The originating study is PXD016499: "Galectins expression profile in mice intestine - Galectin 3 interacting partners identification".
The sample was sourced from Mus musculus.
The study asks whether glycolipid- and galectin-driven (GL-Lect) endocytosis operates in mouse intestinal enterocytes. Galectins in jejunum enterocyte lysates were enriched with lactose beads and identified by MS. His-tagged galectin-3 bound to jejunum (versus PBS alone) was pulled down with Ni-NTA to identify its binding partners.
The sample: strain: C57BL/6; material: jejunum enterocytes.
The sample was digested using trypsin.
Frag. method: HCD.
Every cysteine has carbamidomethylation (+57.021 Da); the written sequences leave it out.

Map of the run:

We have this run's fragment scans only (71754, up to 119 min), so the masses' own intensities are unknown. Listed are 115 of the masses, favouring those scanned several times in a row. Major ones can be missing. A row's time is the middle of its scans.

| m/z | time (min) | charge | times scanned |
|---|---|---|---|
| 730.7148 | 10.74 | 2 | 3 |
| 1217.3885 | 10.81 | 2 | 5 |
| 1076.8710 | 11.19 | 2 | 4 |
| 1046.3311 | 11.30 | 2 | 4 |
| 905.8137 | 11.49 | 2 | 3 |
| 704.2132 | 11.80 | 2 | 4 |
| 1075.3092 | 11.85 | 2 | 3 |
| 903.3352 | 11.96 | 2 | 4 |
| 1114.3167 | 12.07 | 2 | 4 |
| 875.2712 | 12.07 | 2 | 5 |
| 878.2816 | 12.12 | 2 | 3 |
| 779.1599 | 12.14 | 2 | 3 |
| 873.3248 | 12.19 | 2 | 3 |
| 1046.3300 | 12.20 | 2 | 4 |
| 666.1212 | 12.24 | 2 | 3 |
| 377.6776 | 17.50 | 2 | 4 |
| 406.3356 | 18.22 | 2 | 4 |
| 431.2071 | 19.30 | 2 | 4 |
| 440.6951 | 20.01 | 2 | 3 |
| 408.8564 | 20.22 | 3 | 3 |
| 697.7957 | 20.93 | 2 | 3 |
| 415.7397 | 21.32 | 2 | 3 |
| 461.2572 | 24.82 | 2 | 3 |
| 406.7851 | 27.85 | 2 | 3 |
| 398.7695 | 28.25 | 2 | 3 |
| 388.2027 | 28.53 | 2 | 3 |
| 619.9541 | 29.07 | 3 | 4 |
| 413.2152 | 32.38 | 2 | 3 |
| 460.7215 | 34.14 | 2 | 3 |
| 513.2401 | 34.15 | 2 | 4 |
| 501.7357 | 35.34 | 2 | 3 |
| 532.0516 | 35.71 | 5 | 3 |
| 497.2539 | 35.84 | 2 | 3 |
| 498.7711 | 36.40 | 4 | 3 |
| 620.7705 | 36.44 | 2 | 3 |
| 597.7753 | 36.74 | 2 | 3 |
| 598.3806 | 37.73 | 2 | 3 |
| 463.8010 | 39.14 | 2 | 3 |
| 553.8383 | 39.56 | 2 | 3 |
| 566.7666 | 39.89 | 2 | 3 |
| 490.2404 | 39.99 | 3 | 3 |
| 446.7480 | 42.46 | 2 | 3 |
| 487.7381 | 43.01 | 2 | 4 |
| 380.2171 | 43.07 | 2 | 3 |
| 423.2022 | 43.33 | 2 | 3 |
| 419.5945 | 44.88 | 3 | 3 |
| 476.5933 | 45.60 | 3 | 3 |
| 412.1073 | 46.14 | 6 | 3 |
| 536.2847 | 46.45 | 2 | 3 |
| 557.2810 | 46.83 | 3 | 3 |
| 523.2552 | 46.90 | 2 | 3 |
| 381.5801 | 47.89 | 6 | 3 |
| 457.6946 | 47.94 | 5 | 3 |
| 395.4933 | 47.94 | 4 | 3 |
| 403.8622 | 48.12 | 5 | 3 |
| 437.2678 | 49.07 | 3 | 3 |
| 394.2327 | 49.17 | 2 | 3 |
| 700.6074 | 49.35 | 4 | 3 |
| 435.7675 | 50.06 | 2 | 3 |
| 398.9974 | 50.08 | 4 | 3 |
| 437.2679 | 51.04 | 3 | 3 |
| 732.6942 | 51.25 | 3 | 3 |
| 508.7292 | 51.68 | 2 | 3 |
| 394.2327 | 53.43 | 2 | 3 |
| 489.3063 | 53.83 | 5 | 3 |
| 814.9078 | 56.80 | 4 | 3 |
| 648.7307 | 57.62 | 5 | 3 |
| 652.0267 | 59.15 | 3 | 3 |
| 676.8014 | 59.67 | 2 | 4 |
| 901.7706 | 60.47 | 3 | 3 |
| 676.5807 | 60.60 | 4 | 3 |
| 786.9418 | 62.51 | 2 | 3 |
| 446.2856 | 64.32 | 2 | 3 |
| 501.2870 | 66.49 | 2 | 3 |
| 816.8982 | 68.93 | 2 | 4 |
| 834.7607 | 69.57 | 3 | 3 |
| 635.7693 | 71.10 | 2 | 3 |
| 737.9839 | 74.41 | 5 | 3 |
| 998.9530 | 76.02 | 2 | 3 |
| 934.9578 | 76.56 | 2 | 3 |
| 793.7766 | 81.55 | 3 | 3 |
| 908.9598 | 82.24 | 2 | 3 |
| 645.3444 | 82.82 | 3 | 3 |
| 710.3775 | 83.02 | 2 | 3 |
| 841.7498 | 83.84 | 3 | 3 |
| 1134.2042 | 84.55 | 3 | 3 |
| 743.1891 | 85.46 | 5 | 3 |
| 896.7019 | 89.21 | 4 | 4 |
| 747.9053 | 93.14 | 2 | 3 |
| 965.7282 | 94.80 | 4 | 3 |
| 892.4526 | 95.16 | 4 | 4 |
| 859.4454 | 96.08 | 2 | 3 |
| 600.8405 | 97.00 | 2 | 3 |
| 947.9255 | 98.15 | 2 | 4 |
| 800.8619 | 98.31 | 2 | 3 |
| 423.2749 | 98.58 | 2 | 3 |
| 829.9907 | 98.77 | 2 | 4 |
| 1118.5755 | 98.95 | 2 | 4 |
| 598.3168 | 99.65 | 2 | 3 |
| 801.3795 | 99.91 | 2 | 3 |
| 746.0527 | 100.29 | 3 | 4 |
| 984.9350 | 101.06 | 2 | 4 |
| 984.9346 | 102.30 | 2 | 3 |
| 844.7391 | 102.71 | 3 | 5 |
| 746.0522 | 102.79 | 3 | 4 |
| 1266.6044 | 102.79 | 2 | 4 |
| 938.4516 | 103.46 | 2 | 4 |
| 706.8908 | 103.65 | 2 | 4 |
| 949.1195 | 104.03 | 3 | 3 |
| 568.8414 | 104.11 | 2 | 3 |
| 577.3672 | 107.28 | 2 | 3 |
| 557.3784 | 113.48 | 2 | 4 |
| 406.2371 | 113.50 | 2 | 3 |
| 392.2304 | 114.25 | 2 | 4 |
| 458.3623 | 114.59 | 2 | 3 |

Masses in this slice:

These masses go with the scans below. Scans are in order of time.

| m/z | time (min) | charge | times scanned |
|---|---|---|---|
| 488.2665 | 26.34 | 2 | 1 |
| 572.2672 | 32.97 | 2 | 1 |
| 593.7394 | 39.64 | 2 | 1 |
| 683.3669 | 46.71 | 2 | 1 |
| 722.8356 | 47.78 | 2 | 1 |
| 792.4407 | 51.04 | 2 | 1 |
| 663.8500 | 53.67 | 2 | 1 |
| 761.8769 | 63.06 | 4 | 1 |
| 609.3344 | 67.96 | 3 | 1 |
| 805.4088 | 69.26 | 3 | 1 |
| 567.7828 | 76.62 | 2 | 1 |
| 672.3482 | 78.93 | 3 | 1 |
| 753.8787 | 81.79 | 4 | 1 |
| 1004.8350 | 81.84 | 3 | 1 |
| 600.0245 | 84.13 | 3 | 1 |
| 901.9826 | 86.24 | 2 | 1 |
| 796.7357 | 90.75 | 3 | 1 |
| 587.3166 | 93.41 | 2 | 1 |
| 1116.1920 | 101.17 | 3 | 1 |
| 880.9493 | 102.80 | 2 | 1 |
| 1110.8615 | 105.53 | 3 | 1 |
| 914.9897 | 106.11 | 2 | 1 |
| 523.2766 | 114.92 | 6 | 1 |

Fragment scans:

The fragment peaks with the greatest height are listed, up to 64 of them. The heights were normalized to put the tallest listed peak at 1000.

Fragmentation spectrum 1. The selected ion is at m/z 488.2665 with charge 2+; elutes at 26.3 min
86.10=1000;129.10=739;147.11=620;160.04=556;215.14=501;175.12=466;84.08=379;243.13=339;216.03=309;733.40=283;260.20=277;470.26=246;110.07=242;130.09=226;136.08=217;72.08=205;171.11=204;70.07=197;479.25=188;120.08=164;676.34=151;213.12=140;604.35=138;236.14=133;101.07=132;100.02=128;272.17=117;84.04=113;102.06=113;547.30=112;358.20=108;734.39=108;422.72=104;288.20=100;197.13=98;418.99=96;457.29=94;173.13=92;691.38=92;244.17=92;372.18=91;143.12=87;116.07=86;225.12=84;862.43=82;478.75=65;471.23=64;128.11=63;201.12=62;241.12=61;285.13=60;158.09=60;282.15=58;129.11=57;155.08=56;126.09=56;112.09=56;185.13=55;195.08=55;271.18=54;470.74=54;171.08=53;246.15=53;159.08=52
Assigned peaks: [(147.11, "y1 +K"), (244.17, "y2 +P"), (457.29, "y4 +GR"), (604.35, "y5 +F"), (733.40, "y6 +E"), (862.43, "y7 +E"), (243.13, "b2 +LE"), (372.18, "b3 +E"), (129.10, "y1-H2O"), (130.09, "y1-NH3"), (358.20, "y6-H2O++"), (422.72, "y7-H2O++"), (225.12, "b2-H2O"), (215.14, "a2"), (70.07, "imm(P)"), (84.04, "imm(E-H2O)"), (84.08, "imm(K-NH3)"), (86.10, "imm(L/I)"), (102.06, "imm(E)"), (112.09, "imm(R-NH3)"), (120.08, "imm(F)"), (129.11, "imm(R)")]
Peptide call: LEEFGRPK
Est. probability: 99%

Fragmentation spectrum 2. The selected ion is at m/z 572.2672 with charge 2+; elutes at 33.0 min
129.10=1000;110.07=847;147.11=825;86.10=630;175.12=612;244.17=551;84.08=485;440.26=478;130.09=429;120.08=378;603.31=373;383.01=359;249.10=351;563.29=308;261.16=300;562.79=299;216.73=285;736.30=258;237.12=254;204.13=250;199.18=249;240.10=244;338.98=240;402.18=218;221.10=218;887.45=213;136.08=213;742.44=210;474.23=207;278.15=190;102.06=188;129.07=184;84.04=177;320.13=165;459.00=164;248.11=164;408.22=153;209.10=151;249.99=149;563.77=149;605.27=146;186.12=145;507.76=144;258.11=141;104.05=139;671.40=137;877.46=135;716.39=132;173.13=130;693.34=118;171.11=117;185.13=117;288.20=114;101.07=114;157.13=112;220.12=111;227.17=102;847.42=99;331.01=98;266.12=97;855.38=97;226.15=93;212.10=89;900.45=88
Assigned peaks: [(147.11, "y1 +K"), (204.13, "y2 +G"), (261.16, "y3 +G"), (408.22, "y4 +F"), (474.23, "b4"), (605.27, "b5 +M"), (736.30, "b6 +M"), (129.10, "y1-H2O"), (130.09, "y1-NH3"), (186.12, "y2-H2O"), (84.08, "imm(K-NH3)"), (104.05, "imm(M)"), (120.08, "imm(F)")]
Peptide call: RTTDMMFGGK
Est. probability: 99%

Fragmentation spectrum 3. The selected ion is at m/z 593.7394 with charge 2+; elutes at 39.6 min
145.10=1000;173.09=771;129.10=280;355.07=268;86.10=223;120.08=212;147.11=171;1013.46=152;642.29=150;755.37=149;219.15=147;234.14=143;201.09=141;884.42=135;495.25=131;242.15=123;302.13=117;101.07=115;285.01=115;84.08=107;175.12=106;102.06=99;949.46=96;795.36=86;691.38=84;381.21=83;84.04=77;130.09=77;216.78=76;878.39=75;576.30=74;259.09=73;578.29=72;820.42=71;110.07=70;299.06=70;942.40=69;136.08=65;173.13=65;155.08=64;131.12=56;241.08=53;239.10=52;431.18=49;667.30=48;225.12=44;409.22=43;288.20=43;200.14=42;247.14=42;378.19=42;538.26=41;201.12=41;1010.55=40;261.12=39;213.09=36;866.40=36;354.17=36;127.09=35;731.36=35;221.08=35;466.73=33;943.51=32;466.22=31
Assigned peaks: none
Peptide call: unknown

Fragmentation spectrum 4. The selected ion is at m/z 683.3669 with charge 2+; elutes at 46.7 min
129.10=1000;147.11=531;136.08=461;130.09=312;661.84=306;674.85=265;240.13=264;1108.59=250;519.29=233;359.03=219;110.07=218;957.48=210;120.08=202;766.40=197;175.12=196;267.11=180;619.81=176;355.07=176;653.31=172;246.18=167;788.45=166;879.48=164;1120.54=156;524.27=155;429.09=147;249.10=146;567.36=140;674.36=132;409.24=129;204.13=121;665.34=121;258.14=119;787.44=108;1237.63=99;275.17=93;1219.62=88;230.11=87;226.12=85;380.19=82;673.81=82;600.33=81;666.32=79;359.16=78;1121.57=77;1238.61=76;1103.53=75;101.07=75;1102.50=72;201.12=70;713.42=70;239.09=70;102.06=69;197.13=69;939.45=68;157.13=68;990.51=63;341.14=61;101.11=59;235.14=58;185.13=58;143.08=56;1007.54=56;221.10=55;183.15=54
Assigned peaks: [(147.11, "y1 +K"), (246.18, "y2 +V"), (409.24, "y3 +Y"), (524.27, "y4 +D"), (653.31, "y5 +E"), (766.40, "y6 +L"), (879.48, "y7 +L"), (1007.54, "y8 +Q"), (1108.59, "y9 +T"), (1237.63, "y10 +E"), (258.14, "b2 +KE"), (600.33, "b5 +TQL"), (713.42, "b6 +L"), (957.48, "b8 +ED"), (1120.54, "b9 +Y"), (1219.62, "b10 +V"), (129.10, "y1-H2O"), (130.09, "y1-NH3"), (990.51, "y8-NH3"), (240.13, "b2-H2O"), (1103.53, "b9-NH3"), (101.11, "a1"), (674.36, "p-H2O++"), (674.85, "p-NH3++"), (230.11, "internal TQ"), (341.14, "internal ETQ-H2O"), (359.16, "internal ETQ"), (101.07, "imm(Q)"), (102.06, "imm(E)"), (136.08, "imm(Y)")]
Peptide call: KETQLLEDYVK
Est. probability: 99%

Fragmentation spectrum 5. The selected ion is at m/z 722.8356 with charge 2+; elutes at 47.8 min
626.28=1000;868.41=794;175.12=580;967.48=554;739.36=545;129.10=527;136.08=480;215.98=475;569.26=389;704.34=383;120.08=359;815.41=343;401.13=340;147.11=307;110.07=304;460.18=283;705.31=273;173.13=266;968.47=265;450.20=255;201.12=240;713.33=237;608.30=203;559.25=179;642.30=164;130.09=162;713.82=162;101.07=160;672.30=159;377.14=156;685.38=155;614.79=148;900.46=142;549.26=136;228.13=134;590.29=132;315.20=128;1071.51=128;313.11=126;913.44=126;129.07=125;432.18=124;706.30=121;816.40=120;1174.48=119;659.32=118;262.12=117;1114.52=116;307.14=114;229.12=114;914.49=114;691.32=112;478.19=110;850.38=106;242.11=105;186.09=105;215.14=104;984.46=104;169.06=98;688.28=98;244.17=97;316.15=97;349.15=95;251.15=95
Assigned peaks: [(175.12, "y1 +R"), (569.26, "y4 +PCH"), (626.28, "y5 +G"), (739.36, "y6 +L"), (868.41, "y7 +E"), (967.48, "y8 +V"), (614.79, "y11++ +GGF"), (478.19, "b5"), (706.30, "b7 +VE"), (850.38, "y7-H2O"), (549.26, "y9-NH3++"), (313.11, "b4-H2O"), (460.18, "b5-H2O"), (559.25, "b6-H2O"), (688.28, "b7-H2O"), (450.20, "a5"), (713.82, "p-H2O++"), (201.12, "internal VE-CO"), (229.12, "internal VE"), (262.12, "internal GGF"), (377.14, "internal N[Deamidated]GGF"), (110.07, "imm(H)"), (120.08, "imm(F)")]
Peptide call: TN[Deamidated]GGFVELGPCHR
Est. probability: 98%

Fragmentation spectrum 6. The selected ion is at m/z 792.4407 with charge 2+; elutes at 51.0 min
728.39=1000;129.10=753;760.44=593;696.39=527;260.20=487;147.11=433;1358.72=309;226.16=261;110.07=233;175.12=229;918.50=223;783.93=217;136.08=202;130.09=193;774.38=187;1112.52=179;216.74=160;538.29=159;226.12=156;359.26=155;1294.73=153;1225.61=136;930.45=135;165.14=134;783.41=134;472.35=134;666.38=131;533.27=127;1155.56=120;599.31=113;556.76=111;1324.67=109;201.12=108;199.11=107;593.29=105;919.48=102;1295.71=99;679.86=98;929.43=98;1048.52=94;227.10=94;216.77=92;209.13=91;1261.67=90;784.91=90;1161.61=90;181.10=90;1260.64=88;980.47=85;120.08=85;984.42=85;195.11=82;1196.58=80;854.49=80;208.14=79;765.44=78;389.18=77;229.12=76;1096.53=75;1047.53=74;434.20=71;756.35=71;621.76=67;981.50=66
Assigned peaks: [(147.11, "y1 +K"), (260.20, "y2 +L"), (359.26, "y3 +V"), (472.35, "y4 +I"), (918.50, "y8"), (1047.53, "y9 +E"), (1261.67, "y11 +TL"), (1358.72, "y12 +P"), (679.86, "y12++"), (728.39, "y13++ +P"), (226.16, "b2 +KP"), (666.38, "b6"), (1112.52, "b10"), (556.76, "b10++"), (1225.61, "b11 +I"), (1324.67, "b12 +V"), (129.10, "y1-H2O"), (130.09, "y1-NH3"), (854.49, "y8-CH4SO"), (1294.73, "y12-CH4SO"), (696.39, "y13-CH4SO++"), (208.14, "b2-H2O"), (209.13, "b2-NH3"), (980.47, "b9-NH3"), (1161.61, "b11-CH4SO"), (783.93, "p-NH3++"), (181.10, "internal PT-H2O"), (195.11, "internal PP"), (199.11, "internal PT"), (201.12, "internal DI-CO"), (227.10, "internal EP"), (229.12, "internal DI"), (538.29, "internal PPTLE")]
Peptide call: KPPTLEPSM[Oxidation]DIVLK
Est. probability: 99%

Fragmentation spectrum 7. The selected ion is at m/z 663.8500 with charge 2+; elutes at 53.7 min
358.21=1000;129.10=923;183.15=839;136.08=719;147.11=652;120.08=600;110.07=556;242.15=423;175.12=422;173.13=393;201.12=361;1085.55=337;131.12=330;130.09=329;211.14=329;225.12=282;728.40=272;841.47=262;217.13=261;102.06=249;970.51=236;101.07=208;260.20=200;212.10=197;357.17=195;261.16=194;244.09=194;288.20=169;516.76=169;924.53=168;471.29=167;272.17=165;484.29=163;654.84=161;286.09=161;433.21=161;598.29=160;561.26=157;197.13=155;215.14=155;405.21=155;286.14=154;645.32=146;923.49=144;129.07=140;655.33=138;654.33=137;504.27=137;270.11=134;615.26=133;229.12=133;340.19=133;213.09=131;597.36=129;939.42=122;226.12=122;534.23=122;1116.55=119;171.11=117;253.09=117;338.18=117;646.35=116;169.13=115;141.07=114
Assigned peaks: [(147.11, "y1 +K"), (261.16, "y2 +N"), (358.21, "y3 +P"), (471.29, "y4 +L"), (728.40, "y7 +DAA"), (841.47, "y8 +I"), (970.51, "y9 +E"), (1085.55, "y10 +D"), (242.15, "b2 +LQ"), (357.17, "b3 +D"), (129.10, "y1-H2O"), (130.09, "y1-NH3"), (598.29, "y11-H2O++"), (225.12, "b2-NH3"), (654.84, "p-H2O++"), (655.33, "p-NH3++"), (101.07, "imm(Q)"), (102.06, "imm(E)")]
Peptide call: LQDEIDAALPNK
Est. probability: 99%

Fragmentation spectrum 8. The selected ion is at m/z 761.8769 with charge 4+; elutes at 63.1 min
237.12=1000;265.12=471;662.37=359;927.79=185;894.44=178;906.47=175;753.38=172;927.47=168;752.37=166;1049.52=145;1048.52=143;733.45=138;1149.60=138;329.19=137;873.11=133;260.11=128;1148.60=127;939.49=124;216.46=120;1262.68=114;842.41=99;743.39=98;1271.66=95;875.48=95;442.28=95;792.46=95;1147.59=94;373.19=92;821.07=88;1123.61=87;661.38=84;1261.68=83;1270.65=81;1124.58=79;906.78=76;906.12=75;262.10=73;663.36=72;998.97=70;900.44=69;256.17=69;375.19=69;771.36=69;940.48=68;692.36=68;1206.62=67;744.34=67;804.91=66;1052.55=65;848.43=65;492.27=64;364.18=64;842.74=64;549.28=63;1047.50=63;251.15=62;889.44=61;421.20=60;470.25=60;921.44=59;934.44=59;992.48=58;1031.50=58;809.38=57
Assigned peaks: [(329.19, "y3 +GPR"), (442.28, "y4 +L"), (792.46, "y7 +NHV"), (939.49, "y8 +M[Oxidation]"), (470.25, "y8++"), (1052.55, "y9 +I"), (1123.61, "y10 +A"), (1270.65, "y11 +M[Oxidation]"), (692.36, "y12++ +L"), (804.91, "y14++ +PQ"), (848.43, "y15++ +S"), (998.97, "y18++ +EGD"), (809.38, "y22+++"), (842.41, "y23+++ +V"), (894.44, "y25+++ +GV"), (927.47, "y26+++ +V"), (265.12, "b2 +TY"), (364.18, "b3 +V"), (421.20, "b4 +G"), (1048.52, "b10"), (906.12, "b25+++"), (661.38, "y6-NH3"), (875.48, "y8-CH4SO"), (1031.50, "b10-NH3"), (237.12, "a2"), (256.17, "internal VGV"), (1049.52, "b10 isotope"), (1271.66, "y11 isotope")]
Peptide call: TYVGVVDGEKEGDSPQLM[Oxidation]AIM[Oxidation]NHVLGPR
Est. probability: 99%

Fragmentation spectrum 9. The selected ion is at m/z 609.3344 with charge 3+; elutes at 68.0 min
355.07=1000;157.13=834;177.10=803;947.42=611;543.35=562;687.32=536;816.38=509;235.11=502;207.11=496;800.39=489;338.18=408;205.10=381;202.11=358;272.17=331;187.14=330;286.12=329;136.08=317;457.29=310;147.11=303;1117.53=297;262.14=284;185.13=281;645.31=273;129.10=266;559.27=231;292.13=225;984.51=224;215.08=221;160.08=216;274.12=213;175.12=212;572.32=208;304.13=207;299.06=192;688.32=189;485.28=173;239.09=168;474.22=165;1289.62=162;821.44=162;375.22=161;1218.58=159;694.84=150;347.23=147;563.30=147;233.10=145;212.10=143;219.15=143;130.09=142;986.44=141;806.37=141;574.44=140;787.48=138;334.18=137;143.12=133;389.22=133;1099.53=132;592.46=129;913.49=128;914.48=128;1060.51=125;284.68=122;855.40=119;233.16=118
Assigned peaks: [(147.11, "y1 +K"), (347.23, "y3 +TV"), (543.35, "y5 +PV"), (787.48, "y7 +ML"), (821.44, "y14++"), (185.13, "b2 +AI"), (129.10, "y1-H2O"), (130.09, "y1-NH3"), (157.13, "a2"), (136.08, "imm(Y)")]
Peptide call: AIPTHLNYEMLPVTVK
Est. probability: 90%

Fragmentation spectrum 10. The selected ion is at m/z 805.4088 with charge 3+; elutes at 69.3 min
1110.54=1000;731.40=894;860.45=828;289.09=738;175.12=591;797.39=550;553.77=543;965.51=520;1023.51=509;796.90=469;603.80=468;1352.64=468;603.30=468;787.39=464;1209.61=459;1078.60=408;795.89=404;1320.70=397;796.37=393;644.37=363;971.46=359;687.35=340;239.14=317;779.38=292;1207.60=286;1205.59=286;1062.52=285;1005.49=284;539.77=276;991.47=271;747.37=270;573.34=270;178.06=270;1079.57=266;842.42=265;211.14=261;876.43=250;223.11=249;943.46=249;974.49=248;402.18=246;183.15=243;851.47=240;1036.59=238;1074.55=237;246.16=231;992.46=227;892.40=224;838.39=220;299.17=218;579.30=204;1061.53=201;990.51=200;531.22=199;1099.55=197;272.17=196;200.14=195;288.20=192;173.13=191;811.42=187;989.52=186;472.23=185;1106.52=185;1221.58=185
Assigned peaks: [(175.12, "y1 +R"), (573.34, "y5"), (644.37, "y6 +A"), (731.40, "y7 +S"), (860.45, "y8 +E"), (1023.51, "y9 +Y"), (1110.54, "y10 +S"), (1209.61, "y11 +V"), (943.46, "b8"), (472.23, "b8++"), (1106.52, "b9 +Y"), (553.77, "b9++"), (1205.59, "b10 +V"), (603.30, "b10++"), (1005.49, "y9-H2O"), (687.35, "b12-H2O++"), (1207.60, "p++"), (603.80, "b10++ isotope")]
Peptide call: DTPLEHHLYVVSYESAGEIVR
Est. probability: 90%

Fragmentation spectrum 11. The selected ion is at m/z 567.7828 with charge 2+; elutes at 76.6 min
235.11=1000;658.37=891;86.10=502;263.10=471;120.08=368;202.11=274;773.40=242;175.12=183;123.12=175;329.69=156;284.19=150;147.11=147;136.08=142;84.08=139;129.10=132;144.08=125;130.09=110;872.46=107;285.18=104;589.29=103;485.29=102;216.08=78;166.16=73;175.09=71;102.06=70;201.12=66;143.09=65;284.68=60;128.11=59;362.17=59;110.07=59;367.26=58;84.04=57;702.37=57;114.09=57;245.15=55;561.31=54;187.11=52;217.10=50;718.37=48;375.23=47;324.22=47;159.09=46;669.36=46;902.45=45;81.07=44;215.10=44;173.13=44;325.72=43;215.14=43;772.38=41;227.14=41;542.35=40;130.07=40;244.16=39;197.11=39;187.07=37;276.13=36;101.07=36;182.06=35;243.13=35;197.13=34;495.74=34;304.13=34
Assigned peaks: [(175.12, "y1 +R"), (375.23, "y3 +TV"), (561.31, "y4 +W"), (658.37, "y5 +P"), (329.69, "y5++"), (773.40, "y6 +D"), (872.46, "y7 +V"), (263.10, "b2 +DF"), (362.17, "b3 +V"), (235.11, "a2"), (173.13, "internal TV-CO"), (187.11, "internal VD-CO"), (201.12, "internal TV"), (215.10, "internal VD"), (120.08, "imm(F)"), (159.09, "imm(W)")]
Peptide call: DFVDPWTVR
Est. probability: 99%

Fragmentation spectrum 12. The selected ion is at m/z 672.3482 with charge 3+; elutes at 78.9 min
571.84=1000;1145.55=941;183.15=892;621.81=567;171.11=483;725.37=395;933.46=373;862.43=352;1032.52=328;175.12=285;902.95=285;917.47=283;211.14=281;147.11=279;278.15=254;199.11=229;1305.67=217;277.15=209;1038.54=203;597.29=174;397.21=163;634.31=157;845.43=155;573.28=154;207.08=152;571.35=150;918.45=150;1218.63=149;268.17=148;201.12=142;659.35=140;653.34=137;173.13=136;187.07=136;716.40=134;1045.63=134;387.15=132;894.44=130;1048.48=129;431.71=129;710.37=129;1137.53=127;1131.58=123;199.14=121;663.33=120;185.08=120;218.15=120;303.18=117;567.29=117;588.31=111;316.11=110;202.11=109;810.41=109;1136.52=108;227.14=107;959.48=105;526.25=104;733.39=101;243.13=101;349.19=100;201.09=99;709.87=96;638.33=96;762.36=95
Assigned peaks: [(147.11, "y1 +K"), (278.15, "y2 +M"), (349.19, "y3 +A"), (567.29, "y5 +FA"), (638.33, "y6 +A"), (725.37, "y7 +S"), (862.43, "y8 +H"), (431.71, "y8++"), (933.46, "y9 +A"), (1032.52, "y10 +V"), (1131.58, "y11 +V"), (1218.63, "y12 +S"), (1305.67, "y13 +S"), (653.34, "y13++"), (709.87, "y14++ +L"), (902.95, "y18++"), (959.48, "y19++ +L"), (211.14, "b2 +PL"), (268.17, "b3 +G"), (397.21, "b4 +E"), (526.25, "b5 +E"), (597.29, "b6 +A"), (710.37, "b7 +L"), (202.11, "y4-NH3++"), (894.44, "y18-NH3++"), (183.15, "a2"), (171.11, "internal LG"), (173.13, "internal LS-CO"), (187.07, "internal GE"), (199.14, "internal VV"), (201.09, "internal EA"), (201.12, "internal LS"), (316.11, "internal GEE"), (387.15, "internal GEEA")]
Peptide call: PLGEEALSSVVAHSAFAAMK
Est. probability: 99%

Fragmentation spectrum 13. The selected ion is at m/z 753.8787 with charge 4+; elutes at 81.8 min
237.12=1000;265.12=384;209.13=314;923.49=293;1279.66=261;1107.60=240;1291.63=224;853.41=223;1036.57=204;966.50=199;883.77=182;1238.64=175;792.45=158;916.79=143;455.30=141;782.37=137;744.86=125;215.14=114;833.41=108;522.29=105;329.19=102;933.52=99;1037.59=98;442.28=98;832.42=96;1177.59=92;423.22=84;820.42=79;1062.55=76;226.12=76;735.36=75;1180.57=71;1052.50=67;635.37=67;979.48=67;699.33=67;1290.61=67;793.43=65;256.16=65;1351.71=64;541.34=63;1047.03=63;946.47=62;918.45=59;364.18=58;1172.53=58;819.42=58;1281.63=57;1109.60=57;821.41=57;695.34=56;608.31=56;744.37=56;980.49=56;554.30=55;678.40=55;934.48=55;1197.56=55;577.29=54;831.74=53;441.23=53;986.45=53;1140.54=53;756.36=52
Relative to scan 8, the neutral mass is about 31.99 Da lighter. Shared peaks include scan 8's b2, b3, y3, y4 and y7. Moved by the same mass, divided by the ion's charge: scan 8's y11 to 1238.64, y23+++ to 831.74, y25+++ to 883.77, y26+++ to 916.79.
Assigned peaks: [(329.19, "y3 +GPR"), (442.28, "y4 +L"), (541.34, "y5 +V"), (678.40, "y6 +H"), (792.45, "y7 +N"), (923.49, "y8 +M"), (1036.57, "y9 +I"), (1107.60, "y10 +A"), (554.30, "y10++"), (1238.64, "y11 +M"), (1351.71, "y12 +L"), (1047.03, "y19++"), (1197.56, "y22++ +DGE"), (831.74, "y23+++ +V"), (883.77, "y25+++ +GV"), (916.79, "y26+++ +V"), (265.12, "b2 +TY"), (364.18, "b3 +V"), (1177.59, "b11"), (237.12, "a2"), (226.12, "internal PQ"), (256.16, "internal VGV")]
Peptide call: TYVGVVDGEKEGDSPQLMAIMNHVLGPR
Est. probability: 99%

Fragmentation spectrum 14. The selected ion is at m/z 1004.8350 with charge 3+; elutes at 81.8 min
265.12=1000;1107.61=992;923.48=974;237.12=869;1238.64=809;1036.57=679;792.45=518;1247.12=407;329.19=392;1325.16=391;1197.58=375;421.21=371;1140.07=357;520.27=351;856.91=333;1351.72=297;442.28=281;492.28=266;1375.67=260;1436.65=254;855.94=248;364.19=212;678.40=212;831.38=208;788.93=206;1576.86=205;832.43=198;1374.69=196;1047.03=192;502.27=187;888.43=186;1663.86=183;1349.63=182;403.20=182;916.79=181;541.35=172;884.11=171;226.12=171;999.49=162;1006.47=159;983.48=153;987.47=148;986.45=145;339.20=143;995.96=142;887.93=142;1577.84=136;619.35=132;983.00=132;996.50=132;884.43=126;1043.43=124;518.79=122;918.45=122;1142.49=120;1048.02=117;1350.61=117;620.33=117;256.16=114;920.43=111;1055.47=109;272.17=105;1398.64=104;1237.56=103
The same neutral mass as scan 13, in a different charge state and at about the same time. Shared peaks include scan 13's y8, y9, y10, y11, y12, y19++, y22++ and y26+++.
Assigned peaks: [(272.17, "y2 +PR"), (329.19, "y3 +G"), (442.28, "y4 +L"), (541.35, "y5 +V"), (678.40, "y6 +H"), (792.45, "y7 +N"), (923.48, "y8 +M"), (1036.57, "y9 +I"), (518.79, "y9++"), (1107.61, "y10 +A"), (1238.64, "y11 +M"), (1351.72, "y12 +L"), (1576.86, "y14 +PQ"), (788.93, "y14++"), (1663.86, "y15 +S"), (832.43, "y15++"), (918.45, "y17++ +GD"), (983.00, "y18++ +E"), (1047.03, "y19++ +K"), (1140.07, "y21++ +GE"), (1197.58, "y22++ +D"), (1247.12, "y23++ +V"), (1325.16, "y25++ +GV"), (1374.69, "y26++ +V"), (916.79, "y26+++"), (265.12, "b2 +TY"), (364.19, "b3 +V"), (421.21, "b4 +G"), (520.27, "b5 +V"), (619.35, "b6 +V"), (920.43, "b9 +DGE"), (1349.63, "b13"), (1436.65, "b14 +S"), (831.38, "b16++ +PQ"), (887.93, "b17++ +L"), (403.20, "b4-H2O"), (502.27, "b5-H2O"), (237.12, "a2"), (492.28, "a5"), (226.12, "internal PQ"), (256.16, "internal VGV"), (339.20, "internal PQL"), (888.43, "b17++ isotope")]
Peptide call: TYVGVVDGEKEGDSPQLMAIMNHVLGPR
Est. probability: 99%

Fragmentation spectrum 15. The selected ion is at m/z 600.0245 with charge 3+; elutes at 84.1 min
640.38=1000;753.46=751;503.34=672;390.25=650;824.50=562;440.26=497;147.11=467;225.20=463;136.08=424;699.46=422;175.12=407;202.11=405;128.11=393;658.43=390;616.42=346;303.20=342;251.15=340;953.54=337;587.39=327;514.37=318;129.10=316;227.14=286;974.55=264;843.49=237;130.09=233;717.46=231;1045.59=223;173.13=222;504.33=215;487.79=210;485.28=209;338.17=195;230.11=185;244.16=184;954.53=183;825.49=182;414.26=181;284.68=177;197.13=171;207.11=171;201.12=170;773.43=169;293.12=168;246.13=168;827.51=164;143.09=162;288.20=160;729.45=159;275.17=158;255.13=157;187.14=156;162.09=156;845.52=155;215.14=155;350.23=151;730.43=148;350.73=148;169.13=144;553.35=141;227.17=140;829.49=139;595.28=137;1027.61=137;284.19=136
Assigned peaks: [(147.11, "y1 +K"), (303.20, "y3 +GV"), (440.26, "y4 +H"), (553.35, "y5 +I"), (640.38, "y6 +S"), (753.46, "y7 +L"), (824.50, "y8 +A"), (953.54, "y9 +E"), (773.43, "y14++"), (390.25, "b3 +[Delta:H(2)C(2)]-ILH"), (503.34, "b4 +L"), (616.42, "b5 +L"), (717.46, "b6 +T"), (845.52, "b7 +Q"), (974.55, "b8 +E"), (487.79, "b8++"), (1045.59, "b9 +A"), (129.10, "y1-H2O"), (130.09, "y1-NH3"), (699.46, "b6-H2O"), (350.23, "b6-H2O++"), (827.51, "b7-H2O"), (414.26, "b7-H2O++"), (1027.61, "b9-H2O"), (225.20, "a2"), (173.13, "internal LS-CO"), (187.14, "internal LT-CO"), (197.13, "internal LT-H2O"), (201.12, "internal LS"), (215.14, "internal LT"), (227.17, "internal LL"), (230.11, "internal TQ"), (251.15, "internal LH")]
Peptide call: [Delta:H(2)C(2)]-ILHLLTQEALSIHGVK
Est. probability: 80%
Next best: none of these [20%]

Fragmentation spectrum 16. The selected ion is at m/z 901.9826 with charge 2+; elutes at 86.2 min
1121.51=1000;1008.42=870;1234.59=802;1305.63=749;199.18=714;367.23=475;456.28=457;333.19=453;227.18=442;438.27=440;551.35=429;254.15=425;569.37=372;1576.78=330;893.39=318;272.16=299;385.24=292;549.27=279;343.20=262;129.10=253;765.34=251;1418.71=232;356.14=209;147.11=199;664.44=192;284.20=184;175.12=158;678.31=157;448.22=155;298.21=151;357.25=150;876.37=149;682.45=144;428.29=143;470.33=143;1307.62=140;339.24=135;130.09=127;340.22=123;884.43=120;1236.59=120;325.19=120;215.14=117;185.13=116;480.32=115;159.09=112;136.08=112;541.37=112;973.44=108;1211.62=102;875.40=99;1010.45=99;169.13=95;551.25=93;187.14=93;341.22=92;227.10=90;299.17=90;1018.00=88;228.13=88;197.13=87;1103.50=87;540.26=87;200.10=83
Assigned peaks: [(147.11, "y1 +K"), (333.19, "y2 +W"), (448.22, "y3 +D"), (549.27, "y4 +T"), (678.31, "y5 +E"), (765.34, "y6 +S"), (893.39, "y7 +Q"), (1008.42, "y8 +D"), (1121.51, "y9 +I"), (1234.59, "y10 +L"), (1305.63, "y11 +A"), (1418.71, "y12 +L"), (1576.78, "y14 +GT"), (227.18, "b2 +IL"), (284.20, "b3 +G"), (385.24, "b4 +T"), (569.37, "b6 +LA"), (682.45, "b7 +L"), (129.10, "y1-H2O"), (130.09, "y1-NH3"), (876.37, "y7-NH3"), (1103.50, "y9-H2O"), (367.23, "b4-H2O"), (480.32, "b5-H2O"), (551.35, "b6-H2O"), (664.44, "b7-H2O"), (199.18, "a2"), (357.25, "a4"), (541.37, "a6"), (185.13, "internal LA"), (187.14, "internal TL-CO"), (197.13, "internal TL-H2O"), (215.14, "internal TL"), (254.15, "internal LGT-H2O"), (272.16, "internal LGT"), (298.21, "internal LAL"), (343.20, "internal GTLA"), (159.09, "imm(W)")]
Peptide call: ILGTLALIDQSETDWK
Est. probability: 99%

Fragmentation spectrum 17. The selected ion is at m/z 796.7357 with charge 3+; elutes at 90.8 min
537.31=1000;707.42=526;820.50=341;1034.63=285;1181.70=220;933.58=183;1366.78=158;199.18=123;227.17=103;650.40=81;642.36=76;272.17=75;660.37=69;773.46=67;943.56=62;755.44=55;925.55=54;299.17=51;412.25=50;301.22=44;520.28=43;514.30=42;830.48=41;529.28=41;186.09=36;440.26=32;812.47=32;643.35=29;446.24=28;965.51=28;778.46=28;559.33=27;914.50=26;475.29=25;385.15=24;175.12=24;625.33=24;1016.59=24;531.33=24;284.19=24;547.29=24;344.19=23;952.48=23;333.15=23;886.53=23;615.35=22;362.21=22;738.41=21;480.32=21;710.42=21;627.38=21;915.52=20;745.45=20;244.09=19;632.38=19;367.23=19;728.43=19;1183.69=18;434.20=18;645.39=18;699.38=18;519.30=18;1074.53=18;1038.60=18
Assigned peaks: [(175.12, "y1 +R"), (446.24, "y4 +AAE"), (559.33, "y5 +L")]
Peptide call: SSPSGLLTSSFRQHQESLAAER
Est. probability: 15%
Next best: NEAGLTGYIPSNILEPLPAGAPR plus a potassium ion in place of a proton (+37.956 Da), site not determined [10%]; none of these [75%]
The evidence is split between these peptides.

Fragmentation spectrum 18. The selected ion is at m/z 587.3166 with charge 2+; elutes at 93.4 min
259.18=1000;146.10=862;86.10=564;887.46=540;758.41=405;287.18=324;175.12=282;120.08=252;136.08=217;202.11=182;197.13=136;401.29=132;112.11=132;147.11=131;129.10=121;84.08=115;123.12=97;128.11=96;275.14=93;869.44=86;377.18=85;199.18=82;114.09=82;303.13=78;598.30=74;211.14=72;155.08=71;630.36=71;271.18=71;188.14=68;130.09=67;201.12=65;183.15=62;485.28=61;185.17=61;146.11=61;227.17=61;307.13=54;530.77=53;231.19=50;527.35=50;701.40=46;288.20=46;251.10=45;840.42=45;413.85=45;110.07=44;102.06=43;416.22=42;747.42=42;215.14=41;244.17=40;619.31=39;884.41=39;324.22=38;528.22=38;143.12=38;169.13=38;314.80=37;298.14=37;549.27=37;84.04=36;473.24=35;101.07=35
Assigned peaks: [(175.12, "y1 +R"), (288.20, "y2 +L"), (401.29, "y3 +I"), (630.36, "y5 +ND"), (701.40, "y6 +A"), (758.41, "y7 +G"), (887.46, "y8 +E"), (287.18, "b2 +[Delta:H(2)C(2)]-IF"), (416.22, "b3 +E"), (473.24, "b4 +G"), (271.18, "y2-NH3"), (869.44, "y8-H2O"), (112.11, "a1"), (259.18, "a2"), (199.18, "internal IL-CO"), (227.17, "internal IL"), (84.04, "imm(E-H2O)"), (86.10, "imm(L/I)"), (102.06, "imm(E)"), (120.08, "imm(F)")]
Peptide call: [Delta:H(2)C(2)]-IFEGANDILR
Est. probability: 75%
Next best: none of these [25%]

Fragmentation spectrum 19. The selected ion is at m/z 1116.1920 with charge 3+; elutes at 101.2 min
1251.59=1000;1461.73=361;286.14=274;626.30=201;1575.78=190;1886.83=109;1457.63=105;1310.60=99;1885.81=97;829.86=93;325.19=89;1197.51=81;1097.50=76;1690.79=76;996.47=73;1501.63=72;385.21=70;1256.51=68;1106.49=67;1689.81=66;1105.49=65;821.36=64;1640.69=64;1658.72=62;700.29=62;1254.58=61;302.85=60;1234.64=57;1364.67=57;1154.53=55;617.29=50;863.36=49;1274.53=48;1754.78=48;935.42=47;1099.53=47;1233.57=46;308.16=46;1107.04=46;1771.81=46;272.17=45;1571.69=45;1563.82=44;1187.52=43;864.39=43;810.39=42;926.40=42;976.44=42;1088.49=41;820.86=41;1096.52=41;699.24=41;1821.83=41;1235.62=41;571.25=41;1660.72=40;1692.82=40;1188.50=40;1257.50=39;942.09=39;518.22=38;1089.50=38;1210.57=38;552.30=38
Assigned peaks: [(552.30, "y4"), (810.39, "y6 +EE"), (996.47, "y7 +W"), (1097.50, "y8 +T"), (1154.53, "y9 +G"), (1251.59, "y10 +P"), (626.30, "y10++"), (1364.67, "y11 +L"), (1461.73, "y12 +P"), (1575.78, "y13 +N"), (286.14, "b3 +DVA"), (385.21, "b4 +V"), (935.42, "b8"), (1197.51, "b10 +FD"), (1310.60, "b11 +L"), (1457.63, "b12 +M[Oxidation]"), (1571.69, "b13 +N"), (1658.72, "b14 +S"), (829.86, "b14++"), (1771.81, "b15 +I"), (1885.81, "b16 +N"), (1233.57, "y10-H2O"), (617.29, "b6-H2O"), (1640.69, "b14-H2O"), (820.86, "b14-H2O++"), (821.36, "b14-NH3++"), (1754.78, "b15-NH3"), (1821.83, "b16-CH4SO"), (1088.49, "b19-NH3++"), (325.19, "internal INP"), (571.25, "internal PGTWE"), (700.29, "internal PGTWEE")]
Peptide call: DVAVSYYHFDLM[Oxidation]NSINPLPGTWEEYLEK
Est. probability: 99%

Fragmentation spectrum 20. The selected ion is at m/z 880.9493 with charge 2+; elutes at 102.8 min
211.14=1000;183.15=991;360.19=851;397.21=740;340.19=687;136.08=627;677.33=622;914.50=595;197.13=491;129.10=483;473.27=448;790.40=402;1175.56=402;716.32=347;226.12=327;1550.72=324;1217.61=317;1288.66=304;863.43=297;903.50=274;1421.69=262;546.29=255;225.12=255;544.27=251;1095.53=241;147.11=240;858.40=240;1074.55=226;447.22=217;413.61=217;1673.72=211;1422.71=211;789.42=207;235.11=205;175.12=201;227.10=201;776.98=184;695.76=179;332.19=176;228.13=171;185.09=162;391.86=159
Assigned peaks: [(147.11, "y1 +K"), (332.19, "y3 +NA"), (447.22, "y4 +D"), (546.29, "y5 +V"), (677.33, "y6 +M"), (790.40, "y7 +I"), (903.50, "y8 +L"), (1217.61, "y12"), (1421.69, "y14 +GF"), (1550.72, "y15 +E"), (211.14, "b2 +[Delta:H(2)C(2)]-IA"), (340.19, "b3 +E"), (397.21, "b4 +G"), (544.27, "b5 +F"), (716.32, "b7 +GD"), (858.40, "b9 +AA"), (129.10, "y1-H2O"), (183.15, "a2")]
Peptide call: [Delta:H(2)C(2)]-IAEGFGDAALIMVDNAK
Est. probability: 90%

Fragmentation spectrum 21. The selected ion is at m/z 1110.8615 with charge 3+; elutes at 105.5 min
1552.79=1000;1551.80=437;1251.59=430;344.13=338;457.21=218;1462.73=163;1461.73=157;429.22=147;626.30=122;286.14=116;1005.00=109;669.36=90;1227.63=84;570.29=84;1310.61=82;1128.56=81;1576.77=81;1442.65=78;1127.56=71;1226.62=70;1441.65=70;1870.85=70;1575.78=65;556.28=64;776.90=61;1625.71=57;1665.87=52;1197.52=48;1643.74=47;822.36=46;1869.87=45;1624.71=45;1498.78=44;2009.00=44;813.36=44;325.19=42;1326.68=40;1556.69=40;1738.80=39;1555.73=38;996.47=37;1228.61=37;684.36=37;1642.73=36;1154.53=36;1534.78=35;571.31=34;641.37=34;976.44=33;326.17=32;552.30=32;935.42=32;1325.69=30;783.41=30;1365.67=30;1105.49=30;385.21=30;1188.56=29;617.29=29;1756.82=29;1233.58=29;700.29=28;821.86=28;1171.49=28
Relative to scan 19, the neutral mass is about 15.99 Da lighter. Shared peaks include scan 19's b11, y4, y7, y9, y10, y10++, y12 and y13. Shifted by that mass, divided by the ion's charge: that scan's b12 to 1441.65, b14 to 1642.73, b14++ to 821.86.
Assigned peaks: [(552.30, "y4"), (996.47, "y7 +WEE"), (1154.53, "y9 +GT"), (1251.59, "y10 +P"), (626.30, "y10++"), (1461.73, "y12 +PL"), (1575.78, "y13 +N"), (286.14, "b3 +DVA"), (385.21, "b4 +V"), (935.42, "b8"), (1197.52, "b10 +FD"), (1310.61, "b11 +L"), (1441.65, "b12 +M"), (1642.73, "b14 +NS"), (821.86, "b14++"), (1869.87, "b16 +IN"), (1233.58, "y10-H2O"), (617.29, "b6-H2O"), (1624.71, "b14-H2O"), (1625.71, "b14-NH3"), (813.36, "b14-NH3++"), (1738.80, "b15-NH3"), (325.19, "internal INP"), (822.36, "b14++ isotope"), (1442.65, "b12 isotope"), (1462.73, "y12 isotope"), (1576.77, "y13 isotope"), (1643.74, "b14 isotope")]
Peptide call: DVAVSYYHFDLMNSINPLPGTWEEYLEK
Est. probability: 90%
Apparently also in the isolation window: LVPDMIPEVVSEQVSSYLSK [z=2] - b5 556.28, b6 669.36, y6 684.36, y10 1127.56, y11 1226.62, y14 1551.80

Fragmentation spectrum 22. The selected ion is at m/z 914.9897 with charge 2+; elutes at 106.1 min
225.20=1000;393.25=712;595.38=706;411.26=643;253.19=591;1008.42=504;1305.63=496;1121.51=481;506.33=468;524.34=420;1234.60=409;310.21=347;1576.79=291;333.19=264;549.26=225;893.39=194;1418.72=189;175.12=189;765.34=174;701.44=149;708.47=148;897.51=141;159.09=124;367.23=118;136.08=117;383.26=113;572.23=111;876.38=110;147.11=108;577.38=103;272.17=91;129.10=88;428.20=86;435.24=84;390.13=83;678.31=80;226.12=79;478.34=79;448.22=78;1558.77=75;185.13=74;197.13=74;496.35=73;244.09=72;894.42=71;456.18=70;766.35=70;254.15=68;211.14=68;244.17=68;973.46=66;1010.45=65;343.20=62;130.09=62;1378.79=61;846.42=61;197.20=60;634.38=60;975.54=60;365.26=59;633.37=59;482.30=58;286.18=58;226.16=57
Relative to scan 16, this peptide measures about 26.01 Da heavier. The peaks in common include scan 16's y6, y7, y8, y9, y10, y11, y12 and y14. Moved by the same mass: scan 16's b2 to 253.19, b3 to 310.21, b4 to 411.26, b6 to 595.38, b7 to 708.47.
Assigned peaks: [(147.11, "y1 +K"), (333.19, "y2 +W"), (448.22, "y3 +D"), (549.26, "y4 +T"), (678.31, "y5 +E"), (765.34, "y6 +S"), (893.39, "y7 +Q"), (1008.42, "y8 +D"), (1121.51, "y9 +I"), (1234.60, "y10 +L"), (1305.63, "y11 +A"), (1418.72, "y12 +L"), (1576.79, "y14 +GT"), (253.19, "b2 +[Delta:H(2)C(2)]-IL"), (310.21, "b3 +G"), (411.26, "b4 +T"), (524.34, "b5 +L"), (595.38, "b6 +A"), (708.47, "b7 +L"), (129.10, "y1-H2O"), (130.09, "y1-NH3"), (876.38, "y7-NH3"), (1558.77, "y14-H2O"), (393.25, "b4-H2O"), (506.33, "b5-H2O"), (577.38, "b6-H2O"), (225.20, "a2"), (383.26, "a4"), (496.35, "a5"), (185.13, "internal LA"), (244.09, "internal DQ"), (286.18, "internal TLA"), (343.20, "internal GTLA"), (159.09, "imm(W)")]
Peptide call: [Delta:H(2)C(2)]-ILGTLALIDQSETDWK
Est. probability: 85%
Next best: none of these [15%]

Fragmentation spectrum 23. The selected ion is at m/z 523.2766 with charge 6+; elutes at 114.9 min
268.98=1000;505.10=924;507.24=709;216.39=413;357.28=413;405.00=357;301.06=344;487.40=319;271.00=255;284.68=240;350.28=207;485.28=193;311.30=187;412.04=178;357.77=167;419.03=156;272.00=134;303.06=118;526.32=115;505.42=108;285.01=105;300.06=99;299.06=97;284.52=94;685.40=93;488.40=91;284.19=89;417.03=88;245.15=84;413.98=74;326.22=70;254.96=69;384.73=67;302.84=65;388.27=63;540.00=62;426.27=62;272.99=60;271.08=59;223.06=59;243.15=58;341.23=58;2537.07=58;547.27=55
Assigned peaks: none
Peptide call: unidentified

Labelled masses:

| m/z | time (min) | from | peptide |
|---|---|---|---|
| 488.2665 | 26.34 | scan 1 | LEEFGRPK |
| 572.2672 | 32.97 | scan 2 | RTTDMMFGGK |
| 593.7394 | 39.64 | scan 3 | unassigned |
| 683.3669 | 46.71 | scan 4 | KETQLLEDYVK |
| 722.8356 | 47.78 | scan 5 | TN[Deamidated]GGFVELGPCHR |
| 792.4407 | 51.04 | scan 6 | KPPTLEPSM[Oxidation]DIVLK |
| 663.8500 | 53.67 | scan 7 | LQDEIDAALPNK |
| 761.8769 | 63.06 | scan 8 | TYVGVVDGEKEGDSPQLM[Oxidation]AIM[Oxidation]NHVLGPR |
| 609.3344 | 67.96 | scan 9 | AIPTHLNYEMLPVTVK |
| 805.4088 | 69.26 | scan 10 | DTPLEHHLYVVSYESAGEIVR |
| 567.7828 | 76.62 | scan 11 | DFVDPWTVR |
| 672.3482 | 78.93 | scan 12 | PLGEEALSSVVAHSAFAAMK |
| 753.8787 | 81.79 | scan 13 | TYVGVVDGEKEGDSPQLMAIMNHVLGPR |
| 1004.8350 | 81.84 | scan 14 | TYVGVVDGEKEGDSPQLMAIMNHVLGPR |
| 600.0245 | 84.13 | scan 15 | [Delta:H(2)C(2)]-ILHLLTQEALSIHGVK (uncertain) |
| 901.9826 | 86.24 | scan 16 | ILGTLALIDQSETDWK |
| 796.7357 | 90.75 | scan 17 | SSPSGLLTSSFRQHQESLAAER (only a guess) |
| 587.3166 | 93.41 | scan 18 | [Delta:H(2)C(2)]-IFEGANDILR (uncertain) |
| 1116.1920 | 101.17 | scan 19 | DVAVSYYHFDLM[Oxidation]NSINPLPGTWEEYLEK |
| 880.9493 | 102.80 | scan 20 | [Delta:H(2)C(2)]-IAEGFGDAALIMVDNAK |
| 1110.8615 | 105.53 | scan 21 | DVAVSYYHFDLMNSINPLPGTWEEYLEK |
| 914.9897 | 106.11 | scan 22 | [Delta:H(2)C(2)]-ILGTLALIDQSETDWK |
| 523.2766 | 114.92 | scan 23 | unassigned |